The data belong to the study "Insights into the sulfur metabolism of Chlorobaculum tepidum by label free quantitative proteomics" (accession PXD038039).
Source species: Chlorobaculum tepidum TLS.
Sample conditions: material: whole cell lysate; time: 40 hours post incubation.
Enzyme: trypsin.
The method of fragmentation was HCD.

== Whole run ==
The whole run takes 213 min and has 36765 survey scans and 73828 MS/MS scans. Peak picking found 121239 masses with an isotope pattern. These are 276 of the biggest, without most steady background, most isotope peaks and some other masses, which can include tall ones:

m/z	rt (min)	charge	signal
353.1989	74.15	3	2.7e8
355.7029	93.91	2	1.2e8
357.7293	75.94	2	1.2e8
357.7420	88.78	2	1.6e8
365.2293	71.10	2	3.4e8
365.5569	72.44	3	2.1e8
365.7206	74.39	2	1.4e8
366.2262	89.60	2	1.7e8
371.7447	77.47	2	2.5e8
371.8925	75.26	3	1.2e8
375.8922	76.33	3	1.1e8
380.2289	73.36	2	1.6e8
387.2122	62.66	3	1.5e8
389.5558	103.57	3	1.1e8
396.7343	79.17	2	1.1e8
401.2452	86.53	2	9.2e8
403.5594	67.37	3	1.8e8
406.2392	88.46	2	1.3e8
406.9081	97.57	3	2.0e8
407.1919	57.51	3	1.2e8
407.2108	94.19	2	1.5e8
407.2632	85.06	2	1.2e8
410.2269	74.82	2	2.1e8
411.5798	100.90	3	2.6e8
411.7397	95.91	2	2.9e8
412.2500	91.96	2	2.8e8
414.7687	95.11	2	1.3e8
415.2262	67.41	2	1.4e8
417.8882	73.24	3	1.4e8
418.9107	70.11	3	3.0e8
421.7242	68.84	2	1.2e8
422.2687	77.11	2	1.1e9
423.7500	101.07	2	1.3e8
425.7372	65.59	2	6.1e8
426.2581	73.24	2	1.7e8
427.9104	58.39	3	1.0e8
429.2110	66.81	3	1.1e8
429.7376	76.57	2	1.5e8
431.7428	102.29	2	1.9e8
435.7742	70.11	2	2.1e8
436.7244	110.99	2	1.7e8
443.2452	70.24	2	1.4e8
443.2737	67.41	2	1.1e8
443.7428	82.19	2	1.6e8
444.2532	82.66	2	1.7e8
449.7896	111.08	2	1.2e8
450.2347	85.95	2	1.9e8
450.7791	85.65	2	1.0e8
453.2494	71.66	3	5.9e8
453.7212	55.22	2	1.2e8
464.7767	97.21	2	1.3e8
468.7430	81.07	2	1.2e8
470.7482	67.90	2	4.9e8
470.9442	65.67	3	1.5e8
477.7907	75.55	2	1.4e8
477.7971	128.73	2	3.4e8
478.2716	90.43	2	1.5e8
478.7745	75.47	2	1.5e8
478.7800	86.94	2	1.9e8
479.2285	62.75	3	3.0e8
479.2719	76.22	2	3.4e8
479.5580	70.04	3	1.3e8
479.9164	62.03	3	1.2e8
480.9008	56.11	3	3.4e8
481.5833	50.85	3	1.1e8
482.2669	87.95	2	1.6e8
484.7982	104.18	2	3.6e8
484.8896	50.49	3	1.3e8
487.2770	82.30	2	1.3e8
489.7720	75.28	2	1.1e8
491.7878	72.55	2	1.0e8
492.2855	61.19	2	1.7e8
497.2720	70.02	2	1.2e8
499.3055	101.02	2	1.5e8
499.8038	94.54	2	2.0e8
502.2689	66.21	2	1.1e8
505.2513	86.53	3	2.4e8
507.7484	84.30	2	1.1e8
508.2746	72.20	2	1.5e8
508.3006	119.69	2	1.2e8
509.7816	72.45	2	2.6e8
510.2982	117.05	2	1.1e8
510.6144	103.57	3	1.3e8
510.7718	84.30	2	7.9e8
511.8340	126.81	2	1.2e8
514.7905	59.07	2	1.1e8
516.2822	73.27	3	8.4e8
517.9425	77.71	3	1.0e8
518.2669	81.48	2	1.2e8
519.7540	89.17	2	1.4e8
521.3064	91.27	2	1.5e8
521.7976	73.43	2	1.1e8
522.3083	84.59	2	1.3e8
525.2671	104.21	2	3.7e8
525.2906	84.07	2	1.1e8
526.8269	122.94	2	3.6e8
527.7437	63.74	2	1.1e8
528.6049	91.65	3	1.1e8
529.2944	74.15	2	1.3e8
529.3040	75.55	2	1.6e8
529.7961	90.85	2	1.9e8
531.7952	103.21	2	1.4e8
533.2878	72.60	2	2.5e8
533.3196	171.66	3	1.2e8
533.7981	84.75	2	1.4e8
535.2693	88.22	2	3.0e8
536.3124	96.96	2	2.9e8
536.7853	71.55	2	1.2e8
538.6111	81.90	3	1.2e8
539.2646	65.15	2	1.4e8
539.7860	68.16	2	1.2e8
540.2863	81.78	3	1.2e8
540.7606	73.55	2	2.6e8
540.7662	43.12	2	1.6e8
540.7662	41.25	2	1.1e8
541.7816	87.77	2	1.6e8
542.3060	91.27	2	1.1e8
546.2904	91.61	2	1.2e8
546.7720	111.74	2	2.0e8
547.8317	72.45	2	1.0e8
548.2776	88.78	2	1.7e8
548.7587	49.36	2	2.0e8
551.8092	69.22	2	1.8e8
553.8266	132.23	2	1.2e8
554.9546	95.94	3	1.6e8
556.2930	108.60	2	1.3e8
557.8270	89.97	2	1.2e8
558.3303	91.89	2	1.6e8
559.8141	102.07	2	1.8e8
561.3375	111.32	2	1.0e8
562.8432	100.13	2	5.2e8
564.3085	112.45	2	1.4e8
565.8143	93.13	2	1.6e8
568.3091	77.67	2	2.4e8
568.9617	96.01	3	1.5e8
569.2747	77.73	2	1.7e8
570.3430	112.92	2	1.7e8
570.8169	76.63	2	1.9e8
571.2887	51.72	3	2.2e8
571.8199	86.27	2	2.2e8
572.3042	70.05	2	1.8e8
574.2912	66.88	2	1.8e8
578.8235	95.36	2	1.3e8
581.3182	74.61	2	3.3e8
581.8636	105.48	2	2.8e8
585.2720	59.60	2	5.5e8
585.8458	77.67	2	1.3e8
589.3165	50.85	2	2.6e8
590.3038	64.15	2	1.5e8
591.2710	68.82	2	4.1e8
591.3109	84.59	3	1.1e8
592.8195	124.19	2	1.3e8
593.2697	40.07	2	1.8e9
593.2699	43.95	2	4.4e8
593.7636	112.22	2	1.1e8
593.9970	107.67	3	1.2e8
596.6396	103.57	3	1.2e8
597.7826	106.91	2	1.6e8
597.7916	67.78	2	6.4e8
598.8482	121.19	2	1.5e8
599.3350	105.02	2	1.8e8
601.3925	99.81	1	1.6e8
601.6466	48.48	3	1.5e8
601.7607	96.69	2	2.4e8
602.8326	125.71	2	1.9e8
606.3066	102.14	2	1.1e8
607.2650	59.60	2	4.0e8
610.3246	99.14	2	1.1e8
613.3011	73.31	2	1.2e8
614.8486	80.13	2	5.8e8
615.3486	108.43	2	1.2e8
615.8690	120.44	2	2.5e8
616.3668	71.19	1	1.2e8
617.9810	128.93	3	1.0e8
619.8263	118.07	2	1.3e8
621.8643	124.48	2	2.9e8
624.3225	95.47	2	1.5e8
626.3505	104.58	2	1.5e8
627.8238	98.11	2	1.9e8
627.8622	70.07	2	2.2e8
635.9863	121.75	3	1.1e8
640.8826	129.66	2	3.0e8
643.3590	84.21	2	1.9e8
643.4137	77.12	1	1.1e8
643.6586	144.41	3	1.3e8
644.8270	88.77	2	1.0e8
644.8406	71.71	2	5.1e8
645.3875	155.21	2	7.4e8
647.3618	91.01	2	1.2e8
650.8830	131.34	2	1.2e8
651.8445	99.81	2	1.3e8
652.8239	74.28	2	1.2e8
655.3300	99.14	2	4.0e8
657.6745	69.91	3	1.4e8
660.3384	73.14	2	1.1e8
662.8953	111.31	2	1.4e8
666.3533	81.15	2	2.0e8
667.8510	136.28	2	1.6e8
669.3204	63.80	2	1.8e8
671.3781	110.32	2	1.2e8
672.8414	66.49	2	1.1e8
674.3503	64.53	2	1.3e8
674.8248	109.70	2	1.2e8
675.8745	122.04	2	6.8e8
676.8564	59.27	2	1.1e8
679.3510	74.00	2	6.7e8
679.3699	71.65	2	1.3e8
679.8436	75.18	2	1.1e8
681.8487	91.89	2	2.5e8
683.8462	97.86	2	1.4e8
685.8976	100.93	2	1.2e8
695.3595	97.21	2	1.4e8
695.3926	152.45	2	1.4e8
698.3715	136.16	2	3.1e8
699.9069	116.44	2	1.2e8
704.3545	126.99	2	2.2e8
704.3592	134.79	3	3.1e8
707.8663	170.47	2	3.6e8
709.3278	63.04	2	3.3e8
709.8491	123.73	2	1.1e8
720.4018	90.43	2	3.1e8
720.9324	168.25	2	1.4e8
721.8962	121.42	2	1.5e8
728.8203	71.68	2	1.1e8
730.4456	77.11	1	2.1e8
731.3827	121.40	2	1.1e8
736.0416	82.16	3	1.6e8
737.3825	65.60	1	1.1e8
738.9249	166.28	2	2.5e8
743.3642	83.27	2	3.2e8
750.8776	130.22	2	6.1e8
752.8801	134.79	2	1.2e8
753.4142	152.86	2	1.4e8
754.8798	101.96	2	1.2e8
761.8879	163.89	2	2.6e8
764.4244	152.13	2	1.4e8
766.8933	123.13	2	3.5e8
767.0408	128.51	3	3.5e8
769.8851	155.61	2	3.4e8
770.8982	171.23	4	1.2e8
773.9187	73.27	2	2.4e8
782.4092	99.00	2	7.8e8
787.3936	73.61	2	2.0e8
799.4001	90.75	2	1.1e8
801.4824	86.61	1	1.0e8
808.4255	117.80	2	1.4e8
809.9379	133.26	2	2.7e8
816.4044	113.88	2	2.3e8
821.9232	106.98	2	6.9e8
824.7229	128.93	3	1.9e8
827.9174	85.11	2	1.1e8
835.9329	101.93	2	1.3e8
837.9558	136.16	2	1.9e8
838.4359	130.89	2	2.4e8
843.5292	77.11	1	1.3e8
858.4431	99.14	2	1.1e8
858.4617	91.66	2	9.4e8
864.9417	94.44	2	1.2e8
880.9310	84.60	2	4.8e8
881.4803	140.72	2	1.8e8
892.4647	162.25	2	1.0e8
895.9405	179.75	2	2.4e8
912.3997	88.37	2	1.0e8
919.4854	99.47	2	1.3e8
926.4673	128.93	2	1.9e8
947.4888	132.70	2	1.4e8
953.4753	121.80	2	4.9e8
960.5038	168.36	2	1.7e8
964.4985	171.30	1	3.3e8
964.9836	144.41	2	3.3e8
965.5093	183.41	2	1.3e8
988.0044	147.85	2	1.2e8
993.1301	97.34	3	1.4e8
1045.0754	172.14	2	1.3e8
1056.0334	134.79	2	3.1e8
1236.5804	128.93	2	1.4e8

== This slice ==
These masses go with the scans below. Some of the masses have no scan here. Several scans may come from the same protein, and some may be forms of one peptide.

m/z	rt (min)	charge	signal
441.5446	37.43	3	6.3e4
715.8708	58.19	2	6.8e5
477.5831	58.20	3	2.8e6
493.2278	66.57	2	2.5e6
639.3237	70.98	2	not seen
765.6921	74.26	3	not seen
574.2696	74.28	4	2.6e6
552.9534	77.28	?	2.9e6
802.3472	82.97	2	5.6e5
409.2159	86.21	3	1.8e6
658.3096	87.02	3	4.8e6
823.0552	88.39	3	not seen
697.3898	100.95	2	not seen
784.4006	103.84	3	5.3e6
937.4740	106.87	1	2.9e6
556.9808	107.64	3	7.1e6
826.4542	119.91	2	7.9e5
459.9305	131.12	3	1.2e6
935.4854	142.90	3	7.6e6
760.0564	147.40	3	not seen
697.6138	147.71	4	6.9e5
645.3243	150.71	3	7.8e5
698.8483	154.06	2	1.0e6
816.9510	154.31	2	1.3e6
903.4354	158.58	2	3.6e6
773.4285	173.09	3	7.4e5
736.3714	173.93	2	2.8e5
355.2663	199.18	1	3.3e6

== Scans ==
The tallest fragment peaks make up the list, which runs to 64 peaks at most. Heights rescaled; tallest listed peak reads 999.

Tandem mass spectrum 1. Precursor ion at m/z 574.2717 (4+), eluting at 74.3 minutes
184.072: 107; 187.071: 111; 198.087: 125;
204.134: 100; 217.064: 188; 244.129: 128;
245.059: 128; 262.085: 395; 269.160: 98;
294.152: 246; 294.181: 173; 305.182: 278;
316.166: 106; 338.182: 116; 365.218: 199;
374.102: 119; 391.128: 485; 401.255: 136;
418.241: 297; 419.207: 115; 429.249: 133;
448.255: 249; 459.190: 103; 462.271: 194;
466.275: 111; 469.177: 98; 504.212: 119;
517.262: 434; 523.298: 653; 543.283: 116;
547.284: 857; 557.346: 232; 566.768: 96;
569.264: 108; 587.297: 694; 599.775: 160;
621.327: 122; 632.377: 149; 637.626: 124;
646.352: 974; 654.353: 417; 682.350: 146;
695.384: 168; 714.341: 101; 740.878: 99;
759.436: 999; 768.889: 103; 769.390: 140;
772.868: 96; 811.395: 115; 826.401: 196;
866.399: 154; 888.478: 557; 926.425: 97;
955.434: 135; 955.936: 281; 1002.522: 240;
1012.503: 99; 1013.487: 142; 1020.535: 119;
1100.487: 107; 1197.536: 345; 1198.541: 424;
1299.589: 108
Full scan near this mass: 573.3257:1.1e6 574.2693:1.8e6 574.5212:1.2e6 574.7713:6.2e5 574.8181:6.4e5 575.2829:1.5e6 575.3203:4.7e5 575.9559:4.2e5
Sequence: AGSGIGFYDKTPSSDESEYRK - fairly high, 90%
Annotation: [(466.275, "y3"), (682.350, "y5"), (811.395, "y6"), (926.425, "y7"), (1100.487, "y9"), (1197.536, "y10"), (198.087, "b3-H2O"), (1198.541, "y10 isotope")]

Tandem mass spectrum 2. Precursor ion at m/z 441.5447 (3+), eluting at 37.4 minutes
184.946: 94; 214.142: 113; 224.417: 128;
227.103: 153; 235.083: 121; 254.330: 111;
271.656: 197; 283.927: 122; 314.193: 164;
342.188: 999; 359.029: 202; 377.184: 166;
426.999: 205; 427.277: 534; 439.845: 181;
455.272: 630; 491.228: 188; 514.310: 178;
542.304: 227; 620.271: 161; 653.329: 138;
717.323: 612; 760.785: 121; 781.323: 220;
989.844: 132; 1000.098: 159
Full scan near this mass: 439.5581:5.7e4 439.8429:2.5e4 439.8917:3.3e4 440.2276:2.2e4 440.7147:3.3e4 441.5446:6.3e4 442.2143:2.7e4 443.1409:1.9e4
Sequence: RGQISPEM[Oxidation]M[Oxidation]NK - fairly high, 90%
Annotation: [(781.323, "y6"), (491.228, "y8++"), (342.188, "b3"), (455.272, "b4"), (542.304, "b5"), (271.656, "b5++"), (620.271, "y5-CH4SO"), (717.323, "y6-CH4SO"), (314.193, "a3"), (427.277, "a4"), (514.310, "a5"), (227.103, "int(PE)")]

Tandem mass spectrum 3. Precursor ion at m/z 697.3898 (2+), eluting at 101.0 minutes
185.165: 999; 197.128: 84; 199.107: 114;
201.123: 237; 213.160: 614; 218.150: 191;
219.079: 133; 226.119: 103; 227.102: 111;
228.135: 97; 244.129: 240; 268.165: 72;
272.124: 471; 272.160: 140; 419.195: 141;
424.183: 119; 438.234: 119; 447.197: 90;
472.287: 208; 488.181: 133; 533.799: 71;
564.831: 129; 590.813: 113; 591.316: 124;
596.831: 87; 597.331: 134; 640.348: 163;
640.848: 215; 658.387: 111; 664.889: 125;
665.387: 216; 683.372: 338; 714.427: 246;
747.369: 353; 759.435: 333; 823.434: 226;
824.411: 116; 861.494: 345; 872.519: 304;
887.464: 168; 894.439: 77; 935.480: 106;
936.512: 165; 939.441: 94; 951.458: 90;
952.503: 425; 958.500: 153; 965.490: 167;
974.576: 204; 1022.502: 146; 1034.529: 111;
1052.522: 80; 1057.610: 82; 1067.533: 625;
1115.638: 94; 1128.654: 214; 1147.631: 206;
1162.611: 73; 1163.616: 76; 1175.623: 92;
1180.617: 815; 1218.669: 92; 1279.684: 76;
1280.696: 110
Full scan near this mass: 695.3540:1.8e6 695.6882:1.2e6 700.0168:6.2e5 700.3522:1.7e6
Sequence: TVAM[Oxidation]IFNKPSLR picked at isotope +1 - fairly high, 90%
Annotation: [(472.287, "y4"), (714.427, "y6"), (861.494, "y7"), (974.576, "y8"), (596.831, "y10++"), (201.123, "b2"), (272.160, "b3"), (419.195, "b4"), (1057.610, "y9-CH4SO"), (1128.654, "y10-CH4SO"), (1175.623, "y10-NH3"), (564.831, "y10-CH4SO++"), (664.889, "prec-CH4SO++"), (597.331, "y10++ isotope"), (665.387, "prec-CH4SO++ isotope")]
Another precursor seems to contribute: DGVVAGFPM[Oxidation]QDIK (2+), giving b3 272.124, y6 747.369, y7 894.439, y8 951.458, y9 1022.502

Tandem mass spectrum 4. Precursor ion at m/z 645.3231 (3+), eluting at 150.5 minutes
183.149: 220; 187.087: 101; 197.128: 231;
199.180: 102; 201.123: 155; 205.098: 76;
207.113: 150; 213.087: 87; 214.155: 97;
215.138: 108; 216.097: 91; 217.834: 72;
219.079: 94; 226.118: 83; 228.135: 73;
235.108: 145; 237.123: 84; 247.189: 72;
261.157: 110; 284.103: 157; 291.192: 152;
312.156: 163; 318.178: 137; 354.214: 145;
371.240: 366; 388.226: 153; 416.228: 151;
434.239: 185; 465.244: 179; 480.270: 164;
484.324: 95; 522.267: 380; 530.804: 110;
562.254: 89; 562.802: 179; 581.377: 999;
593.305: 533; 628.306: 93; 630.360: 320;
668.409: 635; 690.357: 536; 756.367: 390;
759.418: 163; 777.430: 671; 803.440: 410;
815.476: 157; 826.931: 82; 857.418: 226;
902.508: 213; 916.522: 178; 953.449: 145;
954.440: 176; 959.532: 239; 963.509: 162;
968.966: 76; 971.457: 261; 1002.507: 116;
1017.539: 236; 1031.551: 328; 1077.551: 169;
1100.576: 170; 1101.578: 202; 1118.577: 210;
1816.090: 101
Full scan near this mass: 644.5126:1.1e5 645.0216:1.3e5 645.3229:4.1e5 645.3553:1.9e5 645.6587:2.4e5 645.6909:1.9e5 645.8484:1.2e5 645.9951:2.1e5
Sequence: KGFTPVFWNTYAGFGNK - high, 99%
Annotation: [(261.157, "y2"), (318.178, "y3"), (465.244, "y4"), (522.267, "y5"), (593.305, "y6"), (756.367, "y7"), (857.418, "y8"), (971.457, "y9"), (434.239, "b4"), (630.360, "b6"), (777.430, "b7"), (963.509, "b8"), (1077.551, "b9"), (953.449, "y9-H2O"), (954.440, "y9-NH3"), (416.228, "b4-H2O"), (759.418, "b7-H2O")]
Another precursor seems to contribute: LYRQEIIDSFSPLPVR (3+), giving y3 371.240, y4 484.324, y5 581.377, y6 668.409, b5 690.357, b6 803.440, y7 815.476, y8 902.508, b7 916.522, y9 1017.539, b8 1031.551, b9 1118.577

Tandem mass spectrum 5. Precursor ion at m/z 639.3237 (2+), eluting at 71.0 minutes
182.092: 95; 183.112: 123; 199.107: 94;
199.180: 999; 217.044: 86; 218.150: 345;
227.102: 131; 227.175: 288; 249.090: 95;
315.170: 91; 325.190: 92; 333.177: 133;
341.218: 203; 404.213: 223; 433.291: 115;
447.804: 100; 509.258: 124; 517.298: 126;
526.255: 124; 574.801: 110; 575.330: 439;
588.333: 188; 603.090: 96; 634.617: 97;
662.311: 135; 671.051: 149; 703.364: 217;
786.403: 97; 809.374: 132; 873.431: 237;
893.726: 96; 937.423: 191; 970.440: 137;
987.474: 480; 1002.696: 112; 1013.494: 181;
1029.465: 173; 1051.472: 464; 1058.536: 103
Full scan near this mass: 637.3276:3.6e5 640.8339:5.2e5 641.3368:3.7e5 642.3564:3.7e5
Sequence: IINSM[Oxidation]DALADAK - high, 99%
Annotation: [(218.150, "y2"), (333.177, "y3"), (404.213, "y4"), (517.298, "y5"), (588.333, "y6"), (703.364, "y7"), (937.423, "y9"), (1051.472, "y10"), (227.175, "b2"), (341.218, "b3"), (786.403, "y8-CH4SO"), (873.431, "y9-CH4SO"), (987.474, "y10-CH4SO"), (199.180, "a2")]

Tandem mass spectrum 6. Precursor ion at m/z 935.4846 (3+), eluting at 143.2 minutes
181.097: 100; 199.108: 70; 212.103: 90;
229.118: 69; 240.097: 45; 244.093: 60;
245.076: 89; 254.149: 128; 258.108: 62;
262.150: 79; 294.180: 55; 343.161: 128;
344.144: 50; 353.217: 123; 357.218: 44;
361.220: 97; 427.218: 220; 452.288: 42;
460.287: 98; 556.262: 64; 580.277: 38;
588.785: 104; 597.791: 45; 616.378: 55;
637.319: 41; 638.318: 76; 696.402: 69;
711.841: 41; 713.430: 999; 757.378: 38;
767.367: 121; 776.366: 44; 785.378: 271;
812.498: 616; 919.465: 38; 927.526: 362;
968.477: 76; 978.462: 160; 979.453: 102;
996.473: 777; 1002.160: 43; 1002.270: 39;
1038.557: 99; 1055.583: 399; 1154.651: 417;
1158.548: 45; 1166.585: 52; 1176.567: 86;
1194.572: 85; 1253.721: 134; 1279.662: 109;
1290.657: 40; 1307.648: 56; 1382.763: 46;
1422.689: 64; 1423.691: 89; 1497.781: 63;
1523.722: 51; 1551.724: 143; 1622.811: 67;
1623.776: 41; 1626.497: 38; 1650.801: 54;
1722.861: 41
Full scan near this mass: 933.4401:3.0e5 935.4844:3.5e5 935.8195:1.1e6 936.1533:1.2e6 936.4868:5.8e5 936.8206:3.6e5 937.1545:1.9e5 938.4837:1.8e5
Sequence: EQIREEPNPTLDEVVQDVPGVVVSR - high, 99%
Annotation: [(262.150, "y2"), (361.220, "y3"), (460.287, "y4"), (616.378, "y6"), (713.430, "y7"), (357.218, "y7++"), (812.498, "y8"), (927.526, "y9"), (1055.583, "y10"), (1154.651, "y11"), (1253.721, "y12"), (1382.763, "y13"), (1497.781, "y14"), (258.108, "b2"), (785.378, "b6"), (996.473, "b8"), (1194.572, "b10"), (597.791, "b10++"), (1307.648, "b11"), (1422.689, "b12"), (711.841, "b12++"), (1551.724, "b13"), (776.366, "b13++"), (1650.801, "b14"), (696.402, "y7-NH3"), (1038.557, "y10-NH3"), (240.097, "b2-H2O"), (767.367, "b6-H2O"), (978.462, "b8-H2O"), (979.453, "b8-NH3"), (1176.567, "b10-H2O"), (588.785, "b10-H2O++"), (968.477, "a8"), (1166.585, "a10"), (1279.662, "a11"), (1622.811, "a14"), (181.097, "int(PT-H2O)"), (199.108, "int(PT)"), (212.103, "int(PN)"), (229.118, "int(LD)"), (244.093, "int(QD)"), (245.076, "int(DE)"), (254.149, "int(VPG)"), (343.161, "int(VQD)"), (344.144, "int(DEV)"), (353.217, "int(VPGV)"), (427.218, "int(PTLD)"), (452.288, "int(PGVVV)"), (556.262, "int(PTLDE)"), (638.318, "int(PNPTLD)"), (1423.691, "b12 isotope")]

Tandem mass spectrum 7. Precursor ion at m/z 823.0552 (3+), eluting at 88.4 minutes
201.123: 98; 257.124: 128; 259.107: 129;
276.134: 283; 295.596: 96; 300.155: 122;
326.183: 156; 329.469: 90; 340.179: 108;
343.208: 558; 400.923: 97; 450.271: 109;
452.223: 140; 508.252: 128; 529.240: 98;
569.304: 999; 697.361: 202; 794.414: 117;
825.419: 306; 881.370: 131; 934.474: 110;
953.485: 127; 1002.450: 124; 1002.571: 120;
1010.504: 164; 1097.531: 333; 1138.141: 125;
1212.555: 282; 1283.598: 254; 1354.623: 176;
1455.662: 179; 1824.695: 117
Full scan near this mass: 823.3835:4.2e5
Sequence: FQSTANSYLTAADSGQQQPEPAR - high, 99%
Annotation: [(343.208, "y3"), (569.304, "y5"), (697.361, "y6"), (825.419, "y7"), (953.485, "y8"), (1010.504, "y9"), (1097.531, "y10"), (1212.555, "y11"), (1283.598, "y12"), (1354.623, "y13"), (1455.662, "y14"), (276.134, "b2"), (326.183, "y3-NH3"), (340.179, "y6-H2O++"), (259.107, "b2-NH3"), (881.370, "b8-H2O"), (257.124, "int(QQ)")]

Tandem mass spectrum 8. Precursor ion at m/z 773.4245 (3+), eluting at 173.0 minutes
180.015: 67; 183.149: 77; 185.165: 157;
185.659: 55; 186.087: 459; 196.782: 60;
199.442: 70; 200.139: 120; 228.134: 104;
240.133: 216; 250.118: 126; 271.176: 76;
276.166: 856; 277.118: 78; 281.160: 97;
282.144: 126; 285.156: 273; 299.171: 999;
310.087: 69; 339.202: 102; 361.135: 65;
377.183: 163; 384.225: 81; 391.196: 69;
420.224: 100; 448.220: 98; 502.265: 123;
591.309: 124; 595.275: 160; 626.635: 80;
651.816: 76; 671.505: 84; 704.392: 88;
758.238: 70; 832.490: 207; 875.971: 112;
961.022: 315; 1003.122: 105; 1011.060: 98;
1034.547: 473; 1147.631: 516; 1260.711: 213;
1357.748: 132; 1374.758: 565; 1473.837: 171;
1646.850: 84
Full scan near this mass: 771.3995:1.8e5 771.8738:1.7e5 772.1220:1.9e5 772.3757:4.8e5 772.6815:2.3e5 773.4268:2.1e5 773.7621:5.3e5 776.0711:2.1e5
Sequence: NALVGINYVNLLSDKLSLDTR - fairly high, 90%
Annotation: [(276.166, "y2"), (391.196, "y3"), (591.309, "y5"), (704.392, "y6"), (832.490, "y7"), (1034.547, "y9"), (1147.631, "y10"), (1260.711, "y11"), (1374.758, "y12"), (1473.837, "y13"), (875.971, "y15++"), (961.022, "y17++"), (186.087, "b2"), (299.171, "b3"), (281.160, "b3-H2O"), (282.144, "b3-NH3"), (271.176, "a3"), (200.139, "int(IN-CO)"), (228.134, "int(IN)"), (285.156, "int(GIN)"), (377.183, "int(NYV)"), (384.225, "int(VGIN)"), (448.220, "int(GINY)")]

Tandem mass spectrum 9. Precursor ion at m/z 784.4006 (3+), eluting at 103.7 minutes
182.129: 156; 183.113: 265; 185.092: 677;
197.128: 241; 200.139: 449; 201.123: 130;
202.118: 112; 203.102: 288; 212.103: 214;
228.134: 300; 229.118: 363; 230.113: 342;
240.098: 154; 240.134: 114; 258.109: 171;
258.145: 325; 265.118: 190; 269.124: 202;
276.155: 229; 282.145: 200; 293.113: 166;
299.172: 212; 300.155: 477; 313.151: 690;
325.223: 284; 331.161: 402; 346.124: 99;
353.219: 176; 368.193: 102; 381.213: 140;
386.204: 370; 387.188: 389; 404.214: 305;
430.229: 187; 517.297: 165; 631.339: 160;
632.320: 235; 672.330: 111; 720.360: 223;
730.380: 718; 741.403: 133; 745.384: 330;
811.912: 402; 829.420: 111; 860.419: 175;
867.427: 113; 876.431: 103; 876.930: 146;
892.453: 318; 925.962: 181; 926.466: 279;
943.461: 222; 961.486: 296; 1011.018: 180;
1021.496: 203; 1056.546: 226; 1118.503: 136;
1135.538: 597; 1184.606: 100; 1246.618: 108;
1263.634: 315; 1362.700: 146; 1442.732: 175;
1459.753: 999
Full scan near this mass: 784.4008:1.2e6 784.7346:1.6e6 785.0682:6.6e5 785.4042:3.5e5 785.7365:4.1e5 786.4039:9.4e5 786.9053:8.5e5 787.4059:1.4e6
Sequence: TTQVAVEYPVKNEFNNIQEK - high, 99%
Annotation: [(276.155, "y2"), (404.214, "y3"), (517.297, "y4"), (631.339, "y5"), (745.384, "y6"), (1021.496, "y8"), (1135.538, "y9"), (1263.634, "y10"), (632.320, "y10++"), (1362.700, "y11"), (811.912, "y13++"), (876.431, "y14++"), (925.962, "y15++"), (961.486, "y16++"), (1011.018, "y17++"), (203.102, "b2"), (331.161, "b3"), (430.229, "b4"), (1459.753, "b13"), (730.380, "b13++"), (258.145, "y2-H2O"), (386.204, "y3-H2O"), (387.188, "y3-NH3"), (1118.503, "y9-NH3"), (1246.618, "y10-NH3"), (867.427, "y14-H2O++"), (185.092, "b2-H2O"), (313.151, "b3-H2O"), (197.128, "int(PV)"), (200.139, "int(QV-CO)"), (201.123, "int(VE-CO)"), (202.118, "int(TQ-CO)"), (212.103, "int(TQ-H2O)"), (228.134, "int(QV)"), (229.118, "int(VE)"), (230.113, "int(TQ)"), (240.098, "int(QE-H2O)"), (258.109, "int(QE)"), (265.118, "int(EY-CO)"), (282.145, "int(AVE-H2O)"), (293.113, "int(EY)"), (299.172, "int(QVA)"), (300.155, "int(AVE)"), (325.223, "int(PVK)"), (876.930, "y14++ isotope"), (926.466, "y15++ isotope")]

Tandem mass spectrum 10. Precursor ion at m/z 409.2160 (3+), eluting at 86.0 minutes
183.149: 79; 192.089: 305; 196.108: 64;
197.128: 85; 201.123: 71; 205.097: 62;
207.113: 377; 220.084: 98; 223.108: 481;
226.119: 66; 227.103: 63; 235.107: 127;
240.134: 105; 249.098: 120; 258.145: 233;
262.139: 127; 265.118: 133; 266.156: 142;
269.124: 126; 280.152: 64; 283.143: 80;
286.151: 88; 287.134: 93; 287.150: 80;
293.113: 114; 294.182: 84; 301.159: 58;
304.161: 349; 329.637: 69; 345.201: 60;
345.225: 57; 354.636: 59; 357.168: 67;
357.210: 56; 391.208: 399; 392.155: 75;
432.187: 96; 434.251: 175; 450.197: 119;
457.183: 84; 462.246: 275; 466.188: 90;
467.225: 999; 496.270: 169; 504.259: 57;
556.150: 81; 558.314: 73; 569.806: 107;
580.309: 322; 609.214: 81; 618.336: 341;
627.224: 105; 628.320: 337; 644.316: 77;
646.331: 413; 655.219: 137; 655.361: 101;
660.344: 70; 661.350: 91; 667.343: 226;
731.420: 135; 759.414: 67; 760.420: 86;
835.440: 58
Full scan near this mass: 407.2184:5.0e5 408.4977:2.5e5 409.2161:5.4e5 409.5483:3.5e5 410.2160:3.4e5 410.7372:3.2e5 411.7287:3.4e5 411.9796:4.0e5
Sequence: SFRAPSLYER - high, 99%
Annotation: [(304.161, "y2"), (467.225, "y3"), (580.309, "y4"), (667.343, "y5"), (496.270, "y8++"), (569.806, "y9++"), (235.107, "b2"), (391.208, "b3"), (196.108, "b3++"), (462.246, "b4"), (280.152, "b5++"), (646.331, "b6"), (759.414, "b7"), (286.151, "y2-H2O"), (287.134, "y2-NH3"), (450.197, "y3-NH3"), (628.320, "b6-H2O"), (207.113, "a2"), (434.251, "a4"), (618.336, "a6"), (731.420, "a7"), (201.123, "int(SL)"), (265.118, "int(YE-CO)"), (293.113, "int(YE)")]

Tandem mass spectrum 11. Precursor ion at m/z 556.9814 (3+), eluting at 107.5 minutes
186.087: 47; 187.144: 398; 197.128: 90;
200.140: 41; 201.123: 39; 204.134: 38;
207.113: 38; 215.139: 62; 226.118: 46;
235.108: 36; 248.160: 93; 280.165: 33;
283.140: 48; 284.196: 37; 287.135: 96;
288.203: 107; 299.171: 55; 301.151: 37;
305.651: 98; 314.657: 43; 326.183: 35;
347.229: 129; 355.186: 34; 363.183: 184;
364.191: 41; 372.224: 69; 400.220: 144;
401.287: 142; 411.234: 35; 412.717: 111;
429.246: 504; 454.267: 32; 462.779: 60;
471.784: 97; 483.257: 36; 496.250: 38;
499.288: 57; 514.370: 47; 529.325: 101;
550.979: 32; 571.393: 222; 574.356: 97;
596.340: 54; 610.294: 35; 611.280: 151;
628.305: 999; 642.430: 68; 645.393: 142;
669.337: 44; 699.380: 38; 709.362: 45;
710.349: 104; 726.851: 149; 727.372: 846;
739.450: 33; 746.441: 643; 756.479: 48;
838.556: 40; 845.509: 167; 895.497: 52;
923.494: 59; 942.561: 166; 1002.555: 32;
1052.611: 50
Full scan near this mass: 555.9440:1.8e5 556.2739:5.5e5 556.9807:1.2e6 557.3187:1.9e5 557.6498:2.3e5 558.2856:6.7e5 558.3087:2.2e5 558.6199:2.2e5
Sequence: QDRLDVPVTANIVTK - high, 99%
Annotation: [(248.160, "y2"), (347.229, "y3"), (574.356, "y5"), (645.393, "y6"), (746.441, "y7"), (845.509, "y8"), (942.561, "y9"), (471.784, "y9++"), (628.305, "b5"), (314.657, "b5++"), (727.372, "b6"), (364.191, "b6++"), (412.717, "b7++"), (923.494, "b8"), (462.779, "y9-H2O++"), (496.250, "b4-NH3"), (610.294, "b5-H2O"), (611.280, "b5-NH3"), (305.651, "b5-H2O++"), (709.362, "b6-H2O"), (710.349, "b6-NH3"), (355.186, "b6-H2O++"), (699.380, "a6"), (895.497, "a8"), (550.979, "prec-H2O+++"), (186.087, "int(AN)"), (197.128, "int(VP)"), (201.123, "int(VT)"), (287.135, "int(TAN)"), (299.171, "int(ANI)"), (400.220, "int(TANI)"), (483.257, "int(PVTAN)"), (596.340, "int(PVTANI)")]

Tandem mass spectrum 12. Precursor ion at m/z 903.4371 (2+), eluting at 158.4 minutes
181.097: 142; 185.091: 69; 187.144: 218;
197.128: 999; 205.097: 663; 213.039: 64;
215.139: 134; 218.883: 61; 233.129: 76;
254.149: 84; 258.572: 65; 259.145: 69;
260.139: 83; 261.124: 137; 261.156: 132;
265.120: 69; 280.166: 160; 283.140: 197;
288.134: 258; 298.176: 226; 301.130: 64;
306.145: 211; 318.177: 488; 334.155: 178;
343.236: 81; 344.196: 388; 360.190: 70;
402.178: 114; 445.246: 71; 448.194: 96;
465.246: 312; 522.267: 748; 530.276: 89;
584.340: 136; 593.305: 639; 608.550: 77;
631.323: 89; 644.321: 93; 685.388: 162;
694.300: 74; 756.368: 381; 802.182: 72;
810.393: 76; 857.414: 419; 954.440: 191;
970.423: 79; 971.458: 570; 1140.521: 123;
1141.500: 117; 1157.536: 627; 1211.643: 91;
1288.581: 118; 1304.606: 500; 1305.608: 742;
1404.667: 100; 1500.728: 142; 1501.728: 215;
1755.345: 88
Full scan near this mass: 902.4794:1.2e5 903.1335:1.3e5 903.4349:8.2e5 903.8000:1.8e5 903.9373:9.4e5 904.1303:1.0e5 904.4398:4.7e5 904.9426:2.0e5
Against scan 4, this peptide measures about 128.09 Da lighter. The peaks in common include scan 4's y2, y3, y4, y5, y6, y7, y8 and y9. Shifted by that mass: scan 4's b4 to 306.145 (b3 here).
Sequence: GFTPVFWNTYAGFGNK - high, 99%
Annotation: [(261.156, "y2"), (318.177, "y3"), (465.246, "y4"), (522.267, "y5"), (593.305, "y6"), (756.368, "y7"), (857.414, "y8"), (971.458, "y9"), (1157.536, "y10"), (1304.606, "y11"), (1500.728, "y13"), (205.097, "b2"), (306.145, "b3"), (954.440, "y9-NH3"), (1140.521, "y10-NH3"), (288.134, "b3-H2O"), (631.323, "b6-H2O"), (197.128, "int(PV)"), (265.120, "int(TY)"), (280.166, "int(TPV-H2O)"), (298.176, "int(TPV)"), (301.130, "int(WN)"), (334.155, "int(FW)"), (344.196, "int(PVF)"), (402.178, "int(WNT)"), (445.246, "int(FTPV)"), (530.276, "int(PVFW)"), (644.321, "int(PVFWN)"), (1305.608, "y11 isotope"), (1501.728, "y13 isotope")]

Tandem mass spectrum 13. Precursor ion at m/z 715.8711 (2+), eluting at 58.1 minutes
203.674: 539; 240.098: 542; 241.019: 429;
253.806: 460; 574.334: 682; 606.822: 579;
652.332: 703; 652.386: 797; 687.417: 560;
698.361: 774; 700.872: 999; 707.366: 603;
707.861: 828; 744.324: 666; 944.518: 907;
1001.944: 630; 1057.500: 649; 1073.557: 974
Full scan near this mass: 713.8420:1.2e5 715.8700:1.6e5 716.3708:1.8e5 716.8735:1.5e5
Sequence: SNREQEIAQISR - fairly high, 90%
Annotation: [(574.334, "y5"), (687.417, "y6"), (944.518, "y8"), (1073.557, "y9"), (744.324, "b6"), (606.822, "y10-NH3++"), (707.366, "prec-NH3++"), (707.861, "prec-NH3++ isotope")]

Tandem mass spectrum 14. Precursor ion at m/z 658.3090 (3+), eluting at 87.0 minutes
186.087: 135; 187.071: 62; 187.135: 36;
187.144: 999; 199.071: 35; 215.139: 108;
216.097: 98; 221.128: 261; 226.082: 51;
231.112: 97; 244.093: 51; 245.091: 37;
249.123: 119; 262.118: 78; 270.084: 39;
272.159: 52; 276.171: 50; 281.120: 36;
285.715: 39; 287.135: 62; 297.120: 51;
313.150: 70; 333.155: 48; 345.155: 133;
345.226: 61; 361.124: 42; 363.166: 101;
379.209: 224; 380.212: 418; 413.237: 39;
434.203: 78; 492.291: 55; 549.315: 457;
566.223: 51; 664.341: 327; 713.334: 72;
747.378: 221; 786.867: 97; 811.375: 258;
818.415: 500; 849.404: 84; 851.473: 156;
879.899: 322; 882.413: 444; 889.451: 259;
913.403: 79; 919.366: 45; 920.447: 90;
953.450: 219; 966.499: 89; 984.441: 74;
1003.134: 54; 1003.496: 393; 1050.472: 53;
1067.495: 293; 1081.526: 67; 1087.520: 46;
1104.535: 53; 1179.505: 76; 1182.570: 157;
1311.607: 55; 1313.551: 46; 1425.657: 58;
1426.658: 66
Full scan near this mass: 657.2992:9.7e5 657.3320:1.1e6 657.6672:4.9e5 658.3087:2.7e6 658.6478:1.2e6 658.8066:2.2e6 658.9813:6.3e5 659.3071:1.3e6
Sequence: TIGEFNETDDSRYGAGIK - fairly high, 90%
Annotation: [(851.473, "y8"), (966.499, "y9"), (1081.526, "y10"), (1182.570, "y11"), (1311.607, "y12"), (1425.657, "y13"), (713.334, "y13++"), (786.867, "y14++"), (879.899, "y16++"), (215.139, "b2"), (272.159, "b3"), (187.144, "a2"), (186.087, "int(GAG)"), (1426.658, "y13 isotope")]
Another precursor seems to contribute: FTNAAM[Oxidation]DGFAVR (2+), giving b2 249.123, y3 345.226, b3 363.166, b4 434.203, y4 492.291, y5 549.315, y6 664.341, y7 811.375, y8 882.413, y9 953.450, y10 1067.495

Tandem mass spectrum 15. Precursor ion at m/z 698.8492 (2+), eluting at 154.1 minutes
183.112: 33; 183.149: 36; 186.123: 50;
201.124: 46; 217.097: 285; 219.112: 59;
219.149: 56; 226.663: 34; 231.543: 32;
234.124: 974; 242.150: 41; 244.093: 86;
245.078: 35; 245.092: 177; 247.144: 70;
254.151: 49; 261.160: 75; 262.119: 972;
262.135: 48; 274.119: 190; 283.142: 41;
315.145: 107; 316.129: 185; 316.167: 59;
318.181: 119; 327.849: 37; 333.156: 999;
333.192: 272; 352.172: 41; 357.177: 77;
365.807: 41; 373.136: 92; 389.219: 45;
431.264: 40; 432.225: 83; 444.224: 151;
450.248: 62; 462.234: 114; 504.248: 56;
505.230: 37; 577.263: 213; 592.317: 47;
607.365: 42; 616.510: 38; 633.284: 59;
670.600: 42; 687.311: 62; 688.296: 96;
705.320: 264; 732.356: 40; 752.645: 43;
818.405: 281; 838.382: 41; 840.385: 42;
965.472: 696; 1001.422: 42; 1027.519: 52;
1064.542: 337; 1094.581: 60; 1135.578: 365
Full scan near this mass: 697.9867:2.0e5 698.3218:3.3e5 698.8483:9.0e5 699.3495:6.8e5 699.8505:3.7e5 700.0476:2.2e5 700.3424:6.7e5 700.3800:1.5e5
Sequence: NFAVFLQDEWK - high, 99%
Annotation: [(333.192, "y2"), (462.234, "y3"), (577.263, "y4"), (705.320, "y5"), (818.405, "y6"), (965.472, "y7"), (1064.542, "y8"), (1135.578, "y9"), (262.119, "b2"), (333.156, "b3"), (432.225, "b4"), (316.167, "y2-NH3"), (444.224, "y3-H2O"), (687.311, "y5-H2O"), (688.296, "y5-NH3"), (245.092, "b2-NH3"), (315.145, "b3-H2O"), (316.129, "b3-NH3"), (234.124, "a2"), (219.112, "int(FA)"), (219.149, "int(VF-CO)"), (242.150, "int(LQ)"), (244.093, "int(QD)"), (245.078, "int(DE)"), (247.144, "int(VF)"), (261.160, "int(FL)"), (318.181, "int(FAV)"), (357.177, "int(LQD)"), (373.136, "int(QDE)"), (389.219, "int(FLQ)"), (431.264, "int(AVFL)"), (504.248, "int(FLQD)")]

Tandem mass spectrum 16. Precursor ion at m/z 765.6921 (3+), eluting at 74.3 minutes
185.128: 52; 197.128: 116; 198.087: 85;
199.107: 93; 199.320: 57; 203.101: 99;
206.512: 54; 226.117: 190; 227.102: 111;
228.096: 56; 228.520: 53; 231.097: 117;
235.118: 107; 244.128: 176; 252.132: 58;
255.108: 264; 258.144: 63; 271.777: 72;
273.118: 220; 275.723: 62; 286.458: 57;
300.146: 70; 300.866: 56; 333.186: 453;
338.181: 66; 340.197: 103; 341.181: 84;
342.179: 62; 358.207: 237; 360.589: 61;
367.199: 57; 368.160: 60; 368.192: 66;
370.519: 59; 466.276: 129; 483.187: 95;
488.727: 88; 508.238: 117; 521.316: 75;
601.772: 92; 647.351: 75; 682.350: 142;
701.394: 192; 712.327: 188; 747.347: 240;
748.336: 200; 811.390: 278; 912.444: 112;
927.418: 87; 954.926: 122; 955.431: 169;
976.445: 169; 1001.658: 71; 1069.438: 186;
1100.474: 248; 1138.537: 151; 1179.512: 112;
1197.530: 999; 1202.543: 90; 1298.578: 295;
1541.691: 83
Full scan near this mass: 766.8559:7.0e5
Sequence: AGSGIGFYDKTPSSDESEYRK picked at isotope +1 - fairly high, 90%
Annotation: [(466.276, "y3"), (682.350, "y5"), (811.390, "y6"), (1100.474, "y9"), (1197.530, "y10"), (1298.578, "y11"), (1541.691, "y13"), (954.926, "y16++"), (273.118, "b4"), (1179.512, "y10-H2O"), (198.087, "b3-H2O"), (255.108, "b4-H2O"), (368.192, "b5-H2O"), (258.144, "int(SGI)"), (368.160, "int(GFY)"), (483.187, "int(GFYD)"), (508.238, "int(YDKT)"), (955.431, "y16++ isotope")]

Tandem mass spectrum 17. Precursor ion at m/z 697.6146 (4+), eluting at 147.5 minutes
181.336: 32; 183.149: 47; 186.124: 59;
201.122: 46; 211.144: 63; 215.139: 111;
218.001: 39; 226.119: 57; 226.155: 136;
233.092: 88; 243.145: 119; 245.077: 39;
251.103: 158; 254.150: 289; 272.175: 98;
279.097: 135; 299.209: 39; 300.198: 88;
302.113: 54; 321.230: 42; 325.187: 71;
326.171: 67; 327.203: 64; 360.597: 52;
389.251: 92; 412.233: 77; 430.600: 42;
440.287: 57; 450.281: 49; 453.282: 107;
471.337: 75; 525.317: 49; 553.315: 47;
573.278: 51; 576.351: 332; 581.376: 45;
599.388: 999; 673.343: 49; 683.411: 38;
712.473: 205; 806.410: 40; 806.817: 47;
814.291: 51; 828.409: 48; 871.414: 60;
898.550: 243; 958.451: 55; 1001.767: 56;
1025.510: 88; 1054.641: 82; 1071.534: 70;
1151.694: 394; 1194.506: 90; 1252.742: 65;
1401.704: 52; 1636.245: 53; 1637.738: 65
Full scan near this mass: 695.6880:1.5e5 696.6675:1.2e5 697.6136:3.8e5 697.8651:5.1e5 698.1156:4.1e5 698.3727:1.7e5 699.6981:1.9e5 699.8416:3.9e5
Sequence: YDWSGVNKDEVEITPGVWIPINKK - fairly high, 90%
Annotation: [(389.251, "y3"), (599.388, "y5"), (300.198, "y5++"), (712.473, "y6"), (898.550, "y7"), (1054.641, "y9"), (1151.694, "y10"), (576.351, "y10++"), (1252.742, "y11"), (683.411, "y12++"), (279.097, "b2"), (1194.506, "b10"), (251.103, "a2"), (183.149, "int(IP-CO)"), (211.144, "int(IP)"), (215.139, "int(IT)"), (243.145, "int(NK)"), (245.077, "int(DE)"), (254.150, "int(PGV)"), (302.113, "int(DW)"), (325.187, "int(PIN)"), (453.282, "int(PINK)"), (553.315, "int(PGVWI)")]

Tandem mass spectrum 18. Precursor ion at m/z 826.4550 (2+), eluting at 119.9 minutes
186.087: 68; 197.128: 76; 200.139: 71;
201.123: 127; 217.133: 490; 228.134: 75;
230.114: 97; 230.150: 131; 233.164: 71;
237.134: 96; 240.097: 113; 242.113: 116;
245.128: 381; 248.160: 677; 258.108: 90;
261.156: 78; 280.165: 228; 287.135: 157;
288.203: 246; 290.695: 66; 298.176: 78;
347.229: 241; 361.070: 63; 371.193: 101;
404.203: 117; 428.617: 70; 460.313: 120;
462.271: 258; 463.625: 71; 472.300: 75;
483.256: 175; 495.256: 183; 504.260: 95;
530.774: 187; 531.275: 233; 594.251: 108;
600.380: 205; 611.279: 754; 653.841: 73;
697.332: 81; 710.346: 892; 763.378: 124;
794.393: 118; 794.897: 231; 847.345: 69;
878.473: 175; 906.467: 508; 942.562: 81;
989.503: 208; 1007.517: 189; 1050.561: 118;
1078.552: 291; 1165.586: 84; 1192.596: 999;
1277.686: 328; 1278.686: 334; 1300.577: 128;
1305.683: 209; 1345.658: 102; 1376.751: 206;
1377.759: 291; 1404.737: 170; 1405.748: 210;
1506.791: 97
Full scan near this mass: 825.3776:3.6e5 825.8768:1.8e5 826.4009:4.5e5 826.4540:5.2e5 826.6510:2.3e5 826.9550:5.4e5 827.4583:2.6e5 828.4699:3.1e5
Relative to scan 11, this peptide measures about 17.03 Da lighter. Shared peaks include scan 11's y2, y3 and y9. Shifted by that mass, divided by the ion's charge: that scan's b5 to 611.279, b6 to 710.346, b7++ to 404.203, b8 to 906.467.
Sequence: [Gln->pyro-Glu]-QDRLDVPVTANIVTK - high, 99%
Annotation: [(248.160, "y2"), (347.229, "y3"), (460.313, "y4"), (942.562, "y9"), (611.279, "b5"), (710.346, "b6"), (404.203, "b7++"), (906.467, "b8"), (1007.517, "b9"), (504.260, "b9++"), (1078.552, "b10"), (1192.596, "b11"), (1305.683, "b12"), (1404.737, "b13"), (230.150, "y2-H2O"), (594.251, "b5-NH3"), (989.503, "b9-H2O"), (495.256, "b9-H2O++"), (530.774, "b10-H2O++"), (878.473, "a8"), (1050.561, "a10"), (1277.686, "a12"), (1376.751, "a13"), (186.087, "int(AN)"), (197.128, "int(VP)"), (200.139, "int(NI-CO)"), (201.123, "int(VT)"), (228.134, "int(NI)"), (280.165, "int(PVT-H2O)"), (287.135, "int(TAN)"), (298.176, "int(PVT)"), (483.256, "int(PVTAN)"), (531.275, "b10-H2O++ isotope"), (1278.686, "a12 isotope"), (1377.759, "a13 isotope"), (1405.748, "b13 isotope")]

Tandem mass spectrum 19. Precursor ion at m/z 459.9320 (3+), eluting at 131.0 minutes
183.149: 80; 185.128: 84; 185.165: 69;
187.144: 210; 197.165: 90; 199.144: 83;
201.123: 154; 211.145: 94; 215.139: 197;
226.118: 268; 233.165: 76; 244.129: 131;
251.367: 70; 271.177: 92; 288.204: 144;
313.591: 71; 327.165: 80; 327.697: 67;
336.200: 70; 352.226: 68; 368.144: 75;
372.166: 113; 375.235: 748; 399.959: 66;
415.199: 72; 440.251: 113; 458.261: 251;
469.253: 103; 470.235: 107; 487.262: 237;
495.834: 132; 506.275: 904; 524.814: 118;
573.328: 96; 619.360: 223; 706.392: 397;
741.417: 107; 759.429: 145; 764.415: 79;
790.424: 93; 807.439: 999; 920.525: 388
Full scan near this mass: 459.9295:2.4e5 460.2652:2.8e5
Sequence: ITDKLTSLMSLR - high, 99%
Annotation: [(288.204, "y2"), (375.235, "y3"), (506.275, "y4"), (619.360, "y5"), (706.392, "y6"), (807.439, "y7"), (920.525, "y8"), (524.814, "y9++"), (215.139, "b2"), (458.261, "b4"), (759.429, "b7"), (271.177, "y2-NH3"), (440.251, "b4-H2O"), (327.697, "b6-H2O++"), (741.417, "b7-H2O"), (187.144, "a2"), (201.123, "int(SL)"), (244.129, "int(DK)")]

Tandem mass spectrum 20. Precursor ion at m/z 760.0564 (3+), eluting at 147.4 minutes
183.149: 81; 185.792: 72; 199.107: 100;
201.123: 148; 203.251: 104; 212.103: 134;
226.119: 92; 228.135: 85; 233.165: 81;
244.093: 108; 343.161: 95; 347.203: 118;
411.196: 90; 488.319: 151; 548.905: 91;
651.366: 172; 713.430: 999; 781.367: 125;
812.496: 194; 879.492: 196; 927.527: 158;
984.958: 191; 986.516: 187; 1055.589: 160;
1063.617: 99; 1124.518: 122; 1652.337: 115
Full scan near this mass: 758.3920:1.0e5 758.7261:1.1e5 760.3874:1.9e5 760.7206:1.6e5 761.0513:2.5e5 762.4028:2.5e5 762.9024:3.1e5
Compared with scan 6, this peptide measures about 526.28 Da lighter. Shared peaks include that scan's y7, y8, y9 and y10. Moved by the same mass: scan 6's b11 to 781.367 (b7 here), b14 to 1124.518 (b10 here).
Sequence: EEPNPTLDEVVQDVPGVVVSR - fairly high, 90%
Annotation: [(713.430, "y7"), (812.496, "y8"), (927.527, "y9"), (1055.589, "y10"), (781.367, "b7"), (1124.518, "b10"), (199.107, "int(PT)"), (212.103, "int(PN)"), (228.135, "int(VQ)"), (244.093, "int(QD)"), (343.161, "int(VQD)")]

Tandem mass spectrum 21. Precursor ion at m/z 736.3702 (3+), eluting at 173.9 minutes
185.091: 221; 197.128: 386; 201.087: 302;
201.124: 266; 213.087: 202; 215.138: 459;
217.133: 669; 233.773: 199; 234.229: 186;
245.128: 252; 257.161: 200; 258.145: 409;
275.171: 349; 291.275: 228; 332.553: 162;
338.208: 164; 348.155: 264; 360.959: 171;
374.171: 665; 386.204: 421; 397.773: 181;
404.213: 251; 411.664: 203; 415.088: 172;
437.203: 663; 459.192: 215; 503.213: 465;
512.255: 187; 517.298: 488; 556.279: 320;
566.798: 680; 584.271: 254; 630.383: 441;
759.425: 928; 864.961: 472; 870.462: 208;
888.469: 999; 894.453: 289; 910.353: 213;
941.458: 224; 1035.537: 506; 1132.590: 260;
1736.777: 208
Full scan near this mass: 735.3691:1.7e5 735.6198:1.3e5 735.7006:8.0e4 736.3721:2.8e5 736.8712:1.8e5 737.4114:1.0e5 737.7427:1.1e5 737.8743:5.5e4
Sequence: none found

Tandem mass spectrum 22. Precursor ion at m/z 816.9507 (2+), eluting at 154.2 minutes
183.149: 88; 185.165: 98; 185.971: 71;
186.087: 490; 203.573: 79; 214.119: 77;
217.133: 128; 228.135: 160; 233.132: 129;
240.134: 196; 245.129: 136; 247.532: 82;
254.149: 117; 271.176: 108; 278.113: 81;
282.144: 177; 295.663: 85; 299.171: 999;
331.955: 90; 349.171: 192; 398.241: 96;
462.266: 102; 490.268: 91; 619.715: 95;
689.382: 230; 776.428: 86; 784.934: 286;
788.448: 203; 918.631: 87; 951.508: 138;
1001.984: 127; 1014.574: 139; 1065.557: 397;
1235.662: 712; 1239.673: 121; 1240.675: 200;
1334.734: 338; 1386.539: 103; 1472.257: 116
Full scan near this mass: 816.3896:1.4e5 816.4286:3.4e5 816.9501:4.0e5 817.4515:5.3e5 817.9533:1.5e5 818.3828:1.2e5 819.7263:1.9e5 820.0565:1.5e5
Compared with scan 8, this peptide measures about 685.36 Da lighter. Shared peaks include scan 8's b2 and b3. Moved by the same mass: scan 8's y12 to 689.382 (y6 here).
Sequence: NALVGINYVNLLSDK - high, 99%
Annotation: [(349.171, "y3"), (689.382, "y6"), (788.448, "y7"), (951.508, "y8"), (1065.557, "y9"), (1235.662, "y11"), (1334.734, "y12"), (186.087, "b2"), (299.171, "b3"), (398.241, "b4"), (282.144, "b3-NH3"), (271.176, "a3"), (214.119, "int(VN)"), (228.135, "int(IN)"), (278.113, "int(NY)"), (490.268, "int(INYV)")]

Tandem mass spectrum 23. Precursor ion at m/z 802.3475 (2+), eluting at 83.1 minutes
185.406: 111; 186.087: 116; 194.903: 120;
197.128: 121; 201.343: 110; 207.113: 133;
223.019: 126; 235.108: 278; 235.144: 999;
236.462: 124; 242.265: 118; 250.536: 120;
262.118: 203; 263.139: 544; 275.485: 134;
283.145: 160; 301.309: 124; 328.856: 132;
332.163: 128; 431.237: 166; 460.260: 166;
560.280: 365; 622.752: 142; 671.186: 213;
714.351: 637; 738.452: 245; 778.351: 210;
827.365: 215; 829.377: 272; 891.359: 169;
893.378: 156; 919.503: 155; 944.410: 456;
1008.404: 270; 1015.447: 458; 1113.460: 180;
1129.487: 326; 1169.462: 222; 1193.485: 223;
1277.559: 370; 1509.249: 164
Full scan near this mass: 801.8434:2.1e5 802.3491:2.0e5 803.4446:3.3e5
Sequence: unidentified
Some peaks fit a peptide that may have been co-isolated: VYFNADDAM[Oxidation]EANAR (2+), giving b2 263.139, y4 431.237, y5 560.280, y7 778.351, y8 893.378, y9 1008.404, y11 1193.485

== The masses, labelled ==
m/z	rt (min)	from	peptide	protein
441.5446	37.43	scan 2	RGQISPEM[Oxidation]M[Oxidation]NK	dnaB
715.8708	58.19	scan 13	SNREQEIAQISR	dnaB
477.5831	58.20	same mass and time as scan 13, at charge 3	SNREQEIAQISR	dnaB
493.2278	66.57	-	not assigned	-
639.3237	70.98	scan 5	IINSM[Oxidation]DALADAK	dnaB
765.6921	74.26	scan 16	AGSGIGFYDKTPSSDESEYRK picked at isotope +1	Ferric siderophore receptor, putative, TonB receptor family (Q8KB41)
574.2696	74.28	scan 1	AGSGIGFYDKTPSSDESEYRK	Ferric siderophore receptor, putative, TonB receptor family (Q8KB41)
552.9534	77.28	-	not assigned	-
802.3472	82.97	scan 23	not assigned	-
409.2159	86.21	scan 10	SFRAPSLYER	Ferric siderophore receptor, putative, TonB receptor family (Q8KB41)
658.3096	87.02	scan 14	TIGEFNETDDSRYGAGIK	Ferric siderophore receptor, putative, TonB receptor family (Q8KB41)
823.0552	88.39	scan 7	FQSTANSYLTAADSGQQQPEPAR	dnaB
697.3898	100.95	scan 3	TVAM[Oxidation]IFNKPSLR picked at isotope +1	argF
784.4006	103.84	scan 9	TTQVAVEYPVKNEFNNIQEK	Ferric siderophore receptor, putative, TonB receptor family (Q8KB41)
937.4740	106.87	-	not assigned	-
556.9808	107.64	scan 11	QDRLDVPVTANIVTK	Ferric siderophore receptor, putative, TonB receptor family (Q8KB41)
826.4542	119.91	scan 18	[Gln->pyro-Glu]-QDRLDVPVTANIVTK	Ferric siderophore receptor, putative, TonB receptor family (Q8KB41)
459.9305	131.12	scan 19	ITDKLTSLMSLR	Ferric siderophore receptor, putative, TonB receptor family (Q8KB41)
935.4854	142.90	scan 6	EQIREEPNPTLDEVVQDVPGVVVSR	Ferric siderophore receptor, putative, TonB receptor family (Q8KB41)
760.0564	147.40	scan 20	EEPNPTLDEVVQDVPGVVVSR	Ferric siderophore receptor, putative, TonB receptor family (Q8KB41)
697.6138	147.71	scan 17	YDWSGVNKDEVEITPGVWIPINKK	Ferric siderophore receptor, putative, TonB receptor family (Q8KB41)
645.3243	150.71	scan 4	KGFTPVFWNTYAGFGNK	Ferric siderophore receptor, putative, TonB receptor family (Q8KB41)
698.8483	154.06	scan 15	NFAVFLQDEWK	Ferric siderophore receptor, putative, TonB receptor family (Q8KB41)
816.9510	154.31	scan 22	NALVGINYVNLLSDK	Ferric siderophore receptor, putative, TonB receptor family (Q8KB41)
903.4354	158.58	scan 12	GFTPVFWNTYAGFGNK	Ferric siderophore receptor, putative, TonB receptor family (Q8KB41)
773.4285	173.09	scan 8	NALVGINYVNLLSDKLSLDTR	Ferric siderophore receptor, putative, TonB receptor family (Q8KB41)
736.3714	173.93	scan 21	not assigned	-
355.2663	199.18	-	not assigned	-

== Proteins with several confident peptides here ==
- Scans 1, 4, 6, 8, 9, 10, 11, 12, 14, 15, 16, 17, 18, 19, 20 and 22: 14 peptides of Ferric siderophore receptor, putative, TonB receptor family (CT1953, Q8KB41). These scans cover residues 132-171, 261-297, 431-451, 479-496, 520-586 and 614-623 of its 844 residues.
- Scans 2, 5, 7 and 13: 4 peptides of Replicative DNA helicase (dnaB, Q8KFW5). These scans cover residues 281-303, 349-360 and 460-482 of its 511 residues.